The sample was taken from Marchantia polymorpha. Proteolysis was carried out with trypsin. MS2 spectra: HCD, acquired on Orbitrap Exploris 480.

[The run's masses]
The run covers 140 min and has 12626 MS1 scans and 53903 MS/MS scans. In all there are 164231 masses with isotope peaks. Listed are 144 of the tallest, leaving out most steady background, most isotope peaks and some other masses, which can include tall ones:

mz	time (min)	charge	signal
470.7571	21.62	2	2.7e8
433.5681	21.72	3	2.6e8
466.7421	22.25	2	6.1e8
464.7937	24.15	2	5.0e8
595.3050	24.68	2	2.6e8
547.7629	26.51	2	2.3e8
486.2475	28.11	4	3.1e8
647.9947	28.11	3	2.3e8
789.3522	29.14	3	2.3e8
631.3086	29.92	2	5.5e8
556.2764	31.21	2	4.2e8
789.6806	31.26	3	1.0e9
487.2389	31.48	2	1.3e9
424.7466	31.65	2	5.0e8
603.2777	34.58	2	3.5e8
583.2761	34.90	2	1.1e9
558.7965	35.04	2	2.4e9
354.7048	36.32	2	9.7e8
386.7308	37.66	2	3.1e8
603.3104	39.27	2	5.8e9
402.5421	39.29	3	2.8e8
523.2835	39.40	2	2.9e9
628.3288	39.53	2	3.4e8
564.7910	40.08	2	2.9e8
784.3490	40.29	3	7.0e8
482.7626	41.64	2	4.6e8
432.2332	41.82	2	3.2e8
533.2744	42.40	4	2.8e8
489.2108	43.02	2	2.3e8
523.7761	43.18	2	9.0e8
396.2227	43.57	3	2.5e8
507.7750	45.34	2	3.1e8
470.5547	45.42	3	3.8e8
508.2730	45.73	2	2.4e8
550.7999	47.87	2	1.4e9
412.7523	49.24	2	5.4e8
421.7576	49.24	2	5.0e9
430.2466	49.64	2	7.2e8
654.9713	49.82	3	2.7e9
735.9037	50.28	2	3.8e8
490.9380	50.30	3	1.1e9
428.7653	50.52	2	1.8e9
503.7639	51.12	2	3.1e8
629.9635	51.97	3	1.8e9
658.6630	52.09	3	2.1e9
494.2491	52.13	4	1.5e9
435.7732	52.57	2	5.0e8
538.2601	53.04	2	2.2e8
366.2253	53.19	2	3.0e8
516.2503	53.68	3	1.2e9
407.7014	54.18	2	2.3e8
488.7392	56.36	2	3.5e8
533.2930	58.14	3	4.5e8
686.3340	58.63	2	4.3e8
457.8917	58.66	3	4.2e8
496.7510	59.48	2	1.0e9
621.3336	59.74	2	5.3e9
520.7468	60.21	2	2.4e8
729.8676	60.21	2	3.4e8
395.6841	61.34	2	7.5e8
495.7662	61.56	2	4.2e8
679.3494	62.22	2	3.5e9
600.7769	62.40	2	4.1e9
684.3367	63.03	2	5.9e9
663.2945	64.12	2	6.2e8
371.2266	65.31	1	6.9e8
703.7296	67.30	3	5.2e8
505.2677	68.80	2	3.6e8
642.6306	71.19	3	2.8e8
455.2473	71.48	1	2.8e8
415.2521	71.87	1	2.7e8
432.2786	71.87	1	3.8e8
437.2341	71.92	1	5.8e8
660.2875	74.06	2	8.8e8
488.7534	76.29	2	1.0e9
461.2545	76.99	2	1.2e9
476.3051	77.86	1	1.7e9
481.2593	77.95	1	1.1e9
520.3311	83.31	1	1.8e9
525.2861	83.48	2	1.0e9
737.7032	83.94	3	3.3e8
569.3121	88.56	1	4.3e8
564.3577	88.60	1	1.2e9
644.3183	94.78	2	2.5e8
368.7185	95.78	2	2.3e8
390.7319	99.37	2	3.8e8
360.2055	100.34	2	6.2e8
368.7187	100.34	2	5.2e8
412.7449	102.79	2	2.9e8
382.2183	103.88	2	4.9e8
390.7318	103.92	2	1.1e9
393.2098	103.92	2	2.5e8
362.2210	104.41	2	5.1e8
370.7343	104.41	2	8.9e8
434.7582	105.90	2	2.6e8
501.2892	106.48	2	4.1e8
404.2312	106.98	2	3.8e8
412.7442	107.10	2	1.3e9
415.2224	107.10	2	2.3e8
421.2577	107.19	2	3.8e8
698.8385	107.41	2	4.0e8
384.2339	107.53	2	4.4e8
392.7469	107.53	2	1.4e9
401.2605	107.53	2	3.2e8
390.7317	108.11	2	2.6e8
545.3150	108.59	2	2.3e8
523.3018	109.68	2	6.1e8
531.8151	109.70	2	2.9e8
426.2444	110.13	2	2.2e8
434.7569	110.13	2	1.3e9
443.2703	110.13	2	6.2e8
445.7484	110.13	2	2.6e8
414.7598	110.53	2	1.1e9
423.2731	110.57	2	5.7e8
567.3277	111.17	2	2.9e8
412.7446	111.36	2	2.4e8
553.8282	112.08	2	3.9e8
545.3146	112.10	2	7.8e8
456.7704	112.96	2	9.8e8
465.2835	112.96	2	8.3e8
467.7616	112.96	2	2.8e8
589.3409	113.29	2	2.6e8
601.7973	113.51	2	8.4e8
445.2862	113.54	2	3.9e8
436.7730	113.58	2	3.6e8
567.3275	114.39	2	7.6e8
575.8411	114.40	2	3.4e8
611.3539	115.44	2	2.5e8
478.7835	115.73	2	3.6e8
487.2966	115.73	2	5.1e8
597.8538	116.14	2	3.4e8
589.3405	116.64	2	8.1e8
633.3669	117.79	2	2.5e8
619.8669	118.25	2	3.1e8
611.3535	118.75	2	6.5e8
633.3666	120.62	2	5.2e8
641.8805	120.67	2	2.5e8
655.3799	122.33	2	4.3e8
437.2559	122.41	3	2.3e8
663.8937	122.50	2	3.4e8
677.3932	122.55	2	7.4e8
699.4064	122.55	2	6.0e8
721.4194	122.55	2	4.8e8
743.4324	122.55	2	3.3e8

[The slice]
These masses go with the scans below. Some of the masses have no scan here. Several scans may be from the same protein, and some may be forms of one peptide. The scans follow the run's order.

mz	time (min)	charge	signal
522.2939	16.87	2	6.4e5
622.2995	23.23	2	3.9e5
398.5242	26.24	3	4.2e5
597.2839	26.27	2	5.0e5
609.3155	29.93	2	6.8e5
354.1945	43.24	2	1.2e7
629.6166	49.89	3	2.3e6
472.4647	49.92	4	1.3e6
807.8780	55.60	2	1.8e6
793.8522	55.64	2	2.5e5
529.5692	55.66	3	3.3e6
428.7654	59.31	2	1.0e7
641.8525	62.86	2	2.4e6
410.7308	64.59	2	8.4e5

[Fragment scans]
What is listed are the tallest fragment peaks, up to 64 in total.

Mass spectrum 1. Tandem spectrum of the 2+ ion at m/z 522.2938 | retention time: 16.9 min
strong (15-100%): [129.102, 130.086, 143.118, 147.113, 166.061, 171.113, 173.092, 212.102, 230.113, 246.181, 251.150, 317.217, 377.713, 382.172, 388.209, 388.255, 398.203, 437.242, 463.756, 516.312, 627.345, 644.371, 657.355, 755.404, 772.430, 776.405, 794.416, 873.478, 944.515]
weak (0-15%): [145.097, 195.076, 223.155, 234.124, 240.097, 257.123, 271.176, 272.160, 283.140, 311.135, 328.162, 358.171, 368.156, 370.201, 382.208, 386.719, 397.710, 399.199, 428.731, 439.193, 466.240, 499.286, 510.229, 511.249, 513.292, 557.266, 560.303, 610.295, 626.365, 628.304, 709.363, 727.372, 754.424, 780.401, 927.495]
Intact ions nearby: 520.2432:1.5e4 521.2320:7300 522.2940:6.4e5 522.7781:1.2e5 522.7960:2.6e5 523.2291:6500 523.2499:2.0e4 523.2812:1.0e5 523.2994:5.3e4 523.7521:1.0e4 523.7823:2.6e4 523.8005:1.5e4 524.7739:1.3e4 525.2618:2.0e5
Matched peaks:
129.102 y1-H2O
130.086 y1-NH3
143.118 a2
145.097 int AT-CO
147.113 y1
171.113 b2
173.092 int AT
212.102 int TQ-H2O
230.113 int TQ
246.181 y2
257.123 int QQ
272.160 b3
317.217 y3
328.162 int QQA
358.171 int TQQ
382.208 b4-H2O
386.719 y7++
388.255 y4
399.199 int QQAA
428.731 y8-NH3++
437.242 y8++
463.756 y9-H2O++
499.286 y5-NH3
511.249 b5-NH3
513.292 p-H2O++
516.312 y5
627.345 y6-NH3
644.371 y6
709.363 b7-H2O
727.372 b7
755.404 y7-NH3
772.430 y7
780.401 b8-H2O
873.478 y8
927.495 y9-NH3
944.515 y9
Match: VATQQQAAVK, very strong

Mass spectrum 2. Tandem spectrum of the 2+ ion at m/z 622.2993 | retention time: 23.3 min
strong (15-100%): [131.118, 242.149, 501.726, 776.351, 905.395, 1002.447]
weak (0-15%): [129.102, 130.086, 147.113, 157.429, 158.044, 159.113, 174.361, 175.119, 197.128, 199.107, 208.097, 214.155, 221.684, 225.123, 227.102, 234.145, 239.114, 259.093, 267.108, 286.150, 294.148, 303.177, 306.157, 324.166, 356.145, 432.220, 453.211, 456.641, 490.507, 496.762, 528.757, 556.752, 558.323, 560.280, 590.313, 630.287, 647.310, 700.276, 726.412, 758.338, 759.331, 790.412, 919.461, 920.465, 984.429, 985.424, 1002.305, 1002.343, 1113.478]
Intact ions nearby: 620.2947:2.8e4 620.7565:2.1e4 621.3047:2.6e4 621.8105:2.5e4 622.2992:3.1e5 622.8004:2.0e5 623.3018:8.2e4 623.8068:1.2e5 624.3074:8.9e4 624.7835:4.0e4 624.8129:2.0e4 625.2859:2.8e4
Matched peaks:
175.119 y1
199.107 int PE-CO
214.155 a2
225.123 b2-NH3
227.102 int PE
242.149 b2
259.093 int EE
286.150 y2-NH3
303.177 y2
356.145 int PEE
432.220 y3
501.726 y8++
556.752 y9-H2O++
560.280 y4
630.287 y5-NH3
647.310 y5
700.276 int PEESQE
758.338 y6-H2O
759.331 y6-NH3
776.351 y6
905.395 y7
984.429 y8-H2O
985.424 y8-NH3
1002.447 y8
1113.478 y9-NH3
Match: LQPEESQEQR, very strong

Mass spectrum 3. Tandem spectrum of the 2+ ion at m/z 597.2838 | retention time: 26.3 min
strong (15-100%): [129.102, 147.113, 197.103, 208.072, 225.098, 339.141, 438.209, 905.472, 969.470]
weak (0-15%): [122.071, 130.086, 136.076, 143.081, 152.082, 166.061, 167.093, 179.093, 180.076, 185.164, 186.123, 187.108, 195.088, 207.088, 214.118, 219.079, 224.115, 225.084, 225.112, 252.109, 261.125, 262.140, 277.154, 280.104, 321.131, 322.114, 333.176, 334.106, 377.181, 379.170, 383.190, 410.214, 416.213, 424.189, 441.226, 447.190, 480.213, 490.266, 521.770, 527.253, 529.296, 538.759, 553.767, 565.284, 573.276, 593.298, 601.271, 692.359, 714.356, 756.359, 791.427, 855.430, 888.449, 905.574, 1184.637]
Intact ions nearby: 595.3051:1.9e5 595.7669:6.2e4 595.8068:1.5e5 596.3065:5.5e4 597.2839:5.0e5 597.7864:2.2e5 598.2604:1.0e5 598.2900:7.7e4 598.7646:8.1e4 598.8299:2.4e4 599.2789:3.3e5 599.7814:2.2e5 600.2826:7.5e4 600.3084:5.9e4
Matched peaks:
129.102 y1-H2O
130.086 y1-NH3
136.076 imm(Y)
147.113 y1
186.123 int NV-CO
197.103 a2
207.088 b2-H2O
214.118 int NV
219.079 int M(+15.99)A
224.115 int HN-CO
225.098 b2
252.109 int HN
261.125 int IM(+15.99)
262.140 y2
277.154 int YI
321.131 b3-H2O
322.114 b3-NH3
333.176 y3
334.106 int M(+15.99)AD
339.141 b3
377.181 int NVY
410.214 a4
416.213 y4-CH4SO
424.189 int YIM(+15.99)
438.209 b4
447.190 int IM(+15.99)AD
480.213 y4
490.266 int NVYI
521.770 y9-CH4SO++
529.296 y5-CH4SO
553.767 y9++
565.284 p-CH4SO++
573.276 a5
593.298 y5
601.271 b5
692.359 y6-CH4SO
714.356 b6
756.359 y6
791.427 y7-CH4SO
855.430 y7
905.472 y8-CH4SO
969.470 y8
Match: SHNVYIM(+15.99)ADK, very strong

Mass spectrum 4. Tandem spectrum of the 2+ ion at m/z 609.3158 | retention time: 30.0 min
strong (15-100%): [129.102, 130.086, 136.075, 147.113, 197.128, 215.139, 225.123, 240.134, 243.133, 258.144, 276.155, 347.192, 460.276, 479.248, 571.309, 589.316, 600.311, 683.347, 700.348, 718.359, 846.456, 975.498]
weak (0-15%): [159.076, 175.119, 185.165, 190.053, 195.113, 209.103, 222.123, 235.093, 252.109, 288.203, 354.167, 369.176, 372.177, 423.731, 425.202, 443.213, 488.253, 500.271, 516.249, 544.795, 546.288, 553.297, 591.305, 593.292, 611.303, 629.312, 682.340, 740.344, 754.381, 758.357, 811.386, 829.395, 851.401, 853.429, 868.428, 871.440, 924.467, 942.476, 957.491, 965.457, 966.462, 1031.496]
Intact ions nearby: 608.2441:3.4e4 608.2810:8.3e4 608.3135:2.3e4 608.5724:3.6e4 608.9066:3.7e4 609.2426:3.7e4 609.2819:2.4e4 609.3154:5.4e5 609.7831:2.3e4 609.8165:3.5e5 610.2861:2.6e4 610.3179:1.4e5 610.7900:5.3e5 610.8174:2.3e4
Matched peaks:
129.102 y1-H2O
130.086 y1-NH3
147.113 y1
215.139 a2
225.123 b2-H2O
243.133 b2
258.144 y2-H2O
276.155 y2
347.192 y3
354.167 b3-H2O
372.177 b3
423.731 y7++
443.213 int EELA
460.276 y4
479.248 y8-H2O++
488.253 y8++
500.271 b4
544.795 y9++
571.309 y5-H2O
589.316 y5
600.311 p-H2O++
611.303 b5-H2O
629.312 b5
700.348 y6-H2O
718.359 y6
740.344 b6-H2O
758.357 b6
846.456 y7
853.429 b7-H2O
871.440 b7
924.467 b8-H2O
942.476 b8
957.491 y8-H2O
975.498 y8
Match: ELEKEELAEK, very strong

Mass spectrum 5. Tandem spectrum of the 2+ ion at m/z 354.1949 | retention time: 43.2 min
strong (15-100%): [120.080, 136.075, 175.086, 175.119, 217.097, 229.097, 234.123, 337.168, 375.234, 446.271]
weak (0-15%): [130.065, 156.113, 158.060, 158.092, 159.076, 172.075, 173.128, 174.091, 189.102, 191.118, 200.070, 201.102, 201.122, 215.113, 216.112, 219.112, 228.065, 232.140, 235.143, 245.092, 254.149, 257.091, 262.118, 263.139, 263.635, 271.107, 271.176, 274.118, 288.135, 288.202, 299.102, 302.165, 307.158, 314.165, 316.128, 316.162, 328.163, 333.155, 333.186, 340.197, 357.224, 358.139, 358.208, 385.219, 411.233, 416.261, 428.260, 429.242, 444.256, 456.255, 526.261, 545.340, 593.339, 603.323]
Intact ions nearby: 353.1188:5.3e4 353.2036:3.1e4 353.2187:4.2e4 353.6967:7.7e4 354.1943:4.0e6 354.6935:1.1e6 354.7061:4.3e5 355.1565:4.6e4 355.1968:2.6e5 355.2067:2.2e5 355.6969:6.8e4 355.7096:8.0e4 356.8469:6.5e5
Matched peaks:
120.080 imm(F)
158.092 y1-NH3
159.076 int AS
173.128 int SI-CO
175.119 y1
191.118 int FA-CO
201.122 int SI
219.112 int FA
234.123 a3
262.118 b3
271.176 y2-NH3
288.202 y2
333.155 b4
357.224 y3-H2O
358.208 y3-NH3
375.234 y3
428.260 y4-H2O
429.242 y4-NH3
446.271 y4
593.339 y5
Match: GGFASIR, very strong

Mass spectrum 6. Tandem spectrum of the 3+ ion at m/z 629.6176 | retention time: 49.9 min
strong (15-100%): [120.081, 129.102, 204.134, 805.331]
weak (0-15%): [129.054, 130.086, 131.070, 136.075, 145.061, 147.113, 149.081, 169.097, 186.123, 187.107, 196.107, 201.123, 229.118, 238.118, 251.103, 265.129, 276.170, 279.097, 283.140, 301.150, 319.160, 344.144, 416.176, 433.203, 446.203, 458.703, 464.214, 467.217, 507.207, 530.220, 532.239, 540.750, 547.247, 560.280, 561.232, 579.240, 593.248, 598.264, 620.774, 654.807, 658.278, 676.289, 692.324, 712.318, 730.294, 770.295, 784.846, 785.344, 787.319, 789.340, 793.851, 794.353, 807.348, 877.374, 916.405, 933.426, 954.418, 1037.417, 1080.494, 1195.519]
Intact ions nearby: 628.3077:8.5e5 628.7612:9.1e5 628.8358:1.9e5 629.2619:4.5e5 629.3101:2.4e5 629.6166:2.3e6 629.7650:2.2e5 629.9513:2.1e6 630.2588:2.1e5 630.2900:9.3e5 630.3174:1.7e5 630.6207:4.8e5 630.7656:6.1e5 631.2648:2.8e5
Matched peaks:
120.081 imm(F)
129.102 y1-H2O
130.086 y1-NH3
136.075 imm(Y)
145.061 a2
147.113 y1
186.123 y2-H2O
187.107 y2-NH3
201.123 int DL-CO
204.134 y2
229.118 int DL
251.103 int YD-CO
276.170 int FK
279.097 int YD
283.140 b3-H2O
301.150 b3
319.160 y3
344.144 int DLD
416.176 y4-NH3
433.203 y4
446.203 b4-H2O
458.703 y8-NH3++
464.214 b4
467.217 y8++
507.207 int YDLD
530.220 y5-NH3
532.239 y9-NH3++
540.750 y9++
547.247 y5
561.232 b5-H2O
579.240 b5
598.264 y10++
654.807 y11++
658.278 y6-H2O
676.289 y6
692.324 b6
712.318 y12++
784.846 b13++
785.344 y13-NH3++
787.319 y7-H2O
789.340 b7-H2O
793.851 y13++
794.353 y13++ iso1
805.331 y7
807.348 b7
916.405 y8-NH3
933.426 y8
954.418 b8
1080.494 y9
1195.519 y10
Match: DGKYDLDFKEENNDGK, very strong

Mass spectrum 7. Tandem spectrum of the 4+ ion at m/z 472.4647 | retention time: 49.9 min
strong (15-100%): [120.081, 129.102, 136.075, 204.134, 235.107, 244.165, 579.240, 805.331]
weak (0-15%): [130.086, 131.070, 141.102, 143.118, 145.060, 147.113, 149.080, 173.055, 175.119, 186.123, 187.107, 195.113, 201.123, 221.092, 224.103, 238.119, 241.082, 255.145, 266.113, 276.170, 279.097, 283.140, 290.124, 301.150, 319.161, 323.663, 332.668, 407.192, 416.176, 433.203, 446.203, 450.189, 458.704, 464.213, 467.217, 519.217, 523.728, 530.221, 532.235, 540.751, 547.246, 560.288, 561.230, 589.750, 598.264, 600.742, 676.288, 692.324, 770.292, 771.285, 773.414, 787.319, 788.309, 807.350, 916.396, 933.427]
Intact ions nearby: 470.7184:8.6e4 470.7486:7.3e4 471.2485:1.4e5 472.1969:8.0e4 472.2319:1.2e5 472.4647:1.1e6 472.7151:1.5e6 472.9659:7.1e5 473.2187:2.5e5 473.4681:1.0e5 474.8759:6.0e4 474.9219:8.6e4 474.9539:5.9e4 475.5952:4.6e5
The same neutral mass as scan 6, in a different charge state and at about the same time. The peaks in common include that scan's y4, y5, y6, y7, y8, y8++, y9++ and y10++.
Matched peaks:
120.081 imm(F)
129.102 y1-H2O
130.086 y1-NH3
136.075 imm(Y)
145.060 a2
147.113 y1
173.055 b2
186.123 y2-H2O
187.107 y2-NH3
204.134 y2
276.170 int FK
279.097 int YD
283.140 b3-H2O
290.124 b5++
301.150 b3
319.161 y3
407.192 int KYD
416.176 y4-NH3
433.203 y4
446.203 b4-H2O
458.704 y8-NH3++
464.213 b4
467.217 y8++
530.221 y5-NH3
532.235 y9-NH3++
540.751 y9++
547.246 y5
561.230 b5-H2O
579.240 b5
589.750 y10-NH3++
598.264 y10++
676.288 y6
692.324 b6
787.319 y7-H2O
788.309 y7-NH3
805.331 y7
807.350 b7
916.396 y8-NH3
933.427 y8
Match: DGKYDLDFKEENNDGK, very strong

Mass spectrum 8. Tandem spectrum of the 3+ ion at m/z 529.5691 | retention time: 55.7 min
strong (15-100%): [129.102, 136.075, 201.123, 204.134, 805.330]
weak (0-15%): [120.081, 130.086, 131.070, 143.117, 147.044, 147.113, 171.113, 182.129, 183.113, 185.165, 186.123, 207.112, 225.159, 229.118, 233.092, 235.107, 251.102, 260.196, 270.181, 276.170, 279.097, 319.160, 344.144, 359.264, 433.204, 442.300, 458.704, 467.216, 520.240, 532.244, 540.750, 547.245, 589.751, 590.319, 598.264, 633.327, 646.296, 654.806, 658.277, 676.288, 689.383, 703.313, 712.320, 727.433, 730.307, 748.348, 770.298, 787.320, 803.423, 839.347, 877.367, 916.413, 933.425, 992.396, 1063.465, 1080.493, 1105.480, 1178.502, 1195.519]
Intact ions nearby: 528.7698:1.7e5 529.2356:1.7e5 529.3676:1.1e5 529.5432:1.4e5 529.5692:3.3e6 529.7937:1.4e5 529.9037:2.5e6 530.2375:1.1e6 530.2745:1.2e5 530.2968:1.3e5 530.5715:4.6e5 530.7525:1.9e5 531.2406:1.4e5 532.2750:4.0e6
Compared with scan 7, this peptide measures about 300.14 Da lighter. Shared peaks include that scan's y4, y5, y6, y7, y8, y8++, y9++ and y10++. Shifted by that mass: scan 7's b5 to 279.097 (b2 here).
Matched peaks:
120.081 imm(F)
129.102 y1-H2O
130.086 y1-NH3
136.075 imm(Y)
147.113 y1
186.123 y2-H2O
201.123 int DL-CO
204.134 y2
229.118 int DL
251.102 a2
276.170 int FK
279.097 b2
319.160 y3
344.144 int DLD
433.204 y4
458.704 y8-NH3++
467.216 y8++
520.240 int DFKE
540.750 y9++
547.245 y5
589.751 y10-NH3++
598.264 y10++
646.296 y11-NH3++
654.806 y11++
658.277 y6-H2O
676.288 y6
703.313 y12-H2O++
712.320 y12++
787.320 y7-H2O
805.330 y7
933.425 y8
1063.465 y9-NH3
1080.493 y9
1178.502 y10-NH3
1195.519 y10
Match: YDLDFKEENNDGK, very strong

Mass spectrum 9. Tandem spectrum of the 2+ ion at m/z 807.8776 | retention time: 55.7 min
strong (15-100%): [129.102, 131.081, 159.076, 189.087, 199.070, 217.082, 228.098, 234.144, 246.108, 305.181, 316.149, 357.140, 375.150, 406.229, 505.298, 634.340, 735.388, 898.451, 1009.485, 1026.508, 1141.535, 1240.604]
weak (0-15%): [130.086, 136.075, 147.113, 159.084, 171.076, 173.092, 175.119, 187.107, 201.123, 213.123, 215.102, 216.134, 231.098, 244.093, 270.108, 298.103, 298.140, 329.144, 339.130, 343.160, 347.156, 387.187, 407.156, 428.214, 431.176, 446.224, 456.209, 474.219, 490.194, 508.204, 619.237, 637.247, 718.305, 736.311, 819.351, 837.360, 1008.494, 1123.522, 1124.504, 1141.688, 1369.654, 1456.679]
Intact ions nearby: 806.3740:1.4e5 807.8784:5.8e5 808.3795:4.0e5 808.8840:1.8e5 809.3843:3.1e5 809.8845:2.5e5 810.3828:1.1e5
Matched peaks:
129.102 y1-H2O
130.086 y1-NH3
131.081 a2
136.075 imm(Y)
147.113 y1
159.076 b2
173.092 int TA
187.107 int VD-CO
189.087 int SE-CO
199.070 int SE-H2O
201.123 int VT
215.102 int VD
216.134 y2-H2O
217.082 int SE
228.098 b3-H2O
231.098 int TE
234.144 y2
244.093 int DQ
246.108 b3
298.140 int SEV-H2O
305.181 y3
316.149 int SEV
343.160 int VDQ
347.156 a4
357.140 b4-H2O
375.150 b4
387.187 int ASEV
406.229 y4
407.156 int DQY
431.176 int SEVD
446.224 a5
456.209 b5-H2O
474.219 b5
505.298 y5
508.204 int DQYT
634.340 y6
735.388 y7
898.451 y8
1008.494 y9-H2O
1009.485 y9-NH3
1026.508 y9
1123.522 y10-H2O
1124.504 y10-NH3
1141.535 y10
1240.604 y11
1369.654 y12
1456.679 y13
Match: SASEVDQYTEVTASK, very strong

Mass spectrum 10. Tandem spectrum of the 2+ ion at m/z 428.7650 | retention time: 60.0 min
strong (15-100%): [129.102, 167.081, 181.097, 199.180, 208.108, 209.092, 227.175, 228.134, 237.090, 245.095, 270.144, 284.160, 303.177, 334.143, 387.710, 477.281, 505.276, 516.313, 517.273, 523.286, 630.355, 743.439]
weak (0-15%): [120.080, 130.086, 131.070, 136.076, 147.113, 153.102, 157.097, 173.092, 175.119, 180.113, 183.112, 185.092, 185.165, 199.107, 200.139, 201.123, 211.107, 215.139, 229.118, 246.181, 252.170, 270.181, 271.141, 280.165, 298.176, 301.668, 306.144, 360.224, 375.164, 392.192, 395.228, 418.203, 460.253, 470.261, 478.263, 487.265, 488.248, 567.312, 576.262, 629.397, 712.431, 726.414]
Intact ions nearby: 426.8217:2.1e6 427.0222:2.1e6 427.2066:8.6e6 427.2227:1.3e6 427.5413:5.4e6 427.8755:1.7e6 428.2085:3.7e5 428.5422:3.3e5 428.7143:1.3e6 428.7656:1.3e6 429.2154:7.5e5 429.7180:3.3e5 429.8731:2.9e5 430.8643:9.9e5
Matched peaks:
175.119 y1
199.180 a2
227.175 b2
303.177 y2
418.203 y3
517.273 y4
630.355 y5
726.414 y6-NH3
743.439 y6
Match: LLLVDQR, very strong

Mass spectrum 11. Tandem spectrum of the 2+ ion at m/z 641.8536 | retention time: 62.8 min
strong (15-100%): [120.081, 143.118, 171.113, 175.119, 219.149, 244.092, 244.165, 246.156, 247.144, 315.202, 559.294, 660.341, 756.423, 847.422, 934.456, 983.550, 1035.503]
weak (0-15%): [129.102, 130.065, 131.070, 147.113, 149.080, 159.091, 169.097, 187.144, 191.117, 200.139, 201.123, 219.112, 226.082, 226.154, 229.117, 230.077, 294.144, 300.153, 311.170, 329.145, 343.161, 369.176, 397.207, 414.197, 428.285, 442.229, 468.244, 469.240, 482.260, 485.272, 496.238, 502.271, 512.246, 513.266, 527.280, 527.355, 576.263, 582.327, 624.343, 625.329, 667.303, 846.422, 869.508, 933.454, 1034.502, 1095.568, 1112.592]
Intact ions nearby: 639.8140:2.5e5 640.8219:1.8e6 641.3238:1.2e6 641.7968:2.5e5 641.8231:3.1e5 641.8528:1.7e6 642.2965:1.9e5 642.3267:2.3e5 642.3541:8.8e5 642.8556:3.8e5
Matched peaks:
129.102 y1-H2O
143.118 a2
147.113 y1
169.097 int AP
171.113 b2
201.123 int VE-CO
226.082 int EN-H2O
226.154 y2-H2O
229.117 int VE
230.077 int NN(+0.98)
244.092 int EN
244.165 y2
300.153 b3
315.202 y3
329.145 int NN(+0.98)V
343.161 int VEN
414.197 b4
428.285 y4
442.229 int INN(+0.98)V
527.280 b5
527.355 y5
756.423 y7
869.508 y8
983.550 y9
1095.568 y10-NH3
1112.592 y10
Match: AVENINN(+0.98)VLAPK, weak; AVENIN(+0.98)NVLAPK, weak
These differ only in where the modification sits.

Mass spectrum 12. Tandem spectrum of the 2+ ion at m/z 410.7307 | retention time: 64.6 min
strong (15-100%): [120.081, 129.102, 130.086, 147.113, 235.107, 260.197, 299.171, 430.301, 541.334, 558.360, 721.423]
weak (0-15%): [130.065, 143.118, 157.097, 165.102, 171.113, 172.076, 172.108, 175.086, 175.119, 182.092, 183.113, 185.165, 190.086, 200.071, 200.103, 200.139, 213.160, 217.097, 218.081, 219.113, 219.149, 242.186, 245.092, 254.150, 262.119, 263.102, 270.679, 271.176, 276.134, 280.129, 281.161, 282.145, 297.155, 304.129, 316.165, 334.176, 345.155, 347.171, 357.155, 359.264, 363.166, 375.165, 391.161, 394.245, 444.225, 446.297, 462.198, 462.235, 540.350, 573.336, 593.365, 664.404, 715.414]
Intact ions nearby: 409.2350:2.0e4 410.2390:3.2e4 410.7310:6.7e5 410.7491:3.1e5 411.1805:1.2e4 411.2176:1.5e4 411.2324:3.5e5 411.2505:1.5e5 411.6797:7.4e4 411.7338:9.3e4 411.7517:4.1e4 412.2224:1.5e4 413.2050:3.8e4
Matched peaks:
120.081 imm(F)
129.102 y1-H2O
130.086 y1-NH3
143.118 int AV-CO
147.113 y1
171.113 int AV
172.108 int QA-CO
185.165 int VL-CO
200.103 int QA
213.160 int VL
235.107 a2
242.186 y2-H2O
245.092 b2-H2O
260.197 y2
263.102 b2
276.134 int FQ
299.171 int QAV
347.171 int FQA
359.264 y3
363.166 a3
391.161 b3
430.301 y4
462.198 b4
541.334 y5-NH3
558.360 y5
Match: DFQAVLK, very strong

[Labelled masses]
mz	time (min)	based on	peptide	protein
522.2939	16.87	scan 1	VATQQQAAVK	phosphopyruvate hydratase (A0A176VEL9)
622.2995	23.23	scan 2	LQPEESQEQR	t-SNARE coiled-coil homology domain-containing protein (A0A176W087)
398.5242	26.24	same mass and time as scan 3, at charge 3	SHNVYIM(+15.99)ADK	GFP
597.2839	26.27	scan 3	SHNVYIM(+15.99)ADK	GFP
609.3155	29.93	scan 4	ELEKEELAEK	C2 domain-containing protein (A0A176VE83)
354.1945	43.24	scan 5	GGFASIR	NADH:ubiquinone oxidoreductase intermediate-associated protein 30 domain-containing protein (A0A176VM39)
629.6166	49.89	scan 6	DGKYDLDFKEENNDGK	phosphopyruvate hydratase (A0A176VEL9)
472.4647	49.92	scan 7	DGKYDLDFKEENNDGK	phosphopyruvate hydratase (A0A176VEL9)
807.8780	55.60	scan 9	SASEVDQYTEVTASK	t-SNARE coiled-coil homology domain-containing protein (A0A176W087)
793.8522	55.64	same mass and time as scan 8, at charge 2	YDLDFKEENNDGK	phosphopyruvate hydratase (A0A176VEL9)
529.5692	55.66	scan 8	YDLDFKEENNDGK	phosphopyruvate hydratase (A0A176VEL9)
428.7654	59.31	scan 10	LLLVDQR	t-SNARE coiled-coil homology domain-containing protein (A0A176W087)
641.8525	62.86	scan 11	AVENINN(+0.98)VLAPK (site uncertain)	phosphopyruvate hydratase (A0A176VEL9)
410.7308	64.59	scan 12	DFQAVLK	t-SNARE coiled-coil homology domain-containing protein (A0A176W087)

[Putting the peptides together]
- Scans 1, 6, 7, 8 and 11: 4 peptides of phosphopyruvate hydratase (AXG93_2839s1230, A0A176VEL9). These scans cover residues 39-48, 114-125 and 302-317 of its 479 residues.
- Scans 2, 9, 10 and 12: 4 peptides of t-SNARE coiled-coil homology domain-containing protein (AXG93_3437s1120, A0A176W087). These scans cover residues 82-96, 106-112 and 148-164 of its 272 residues.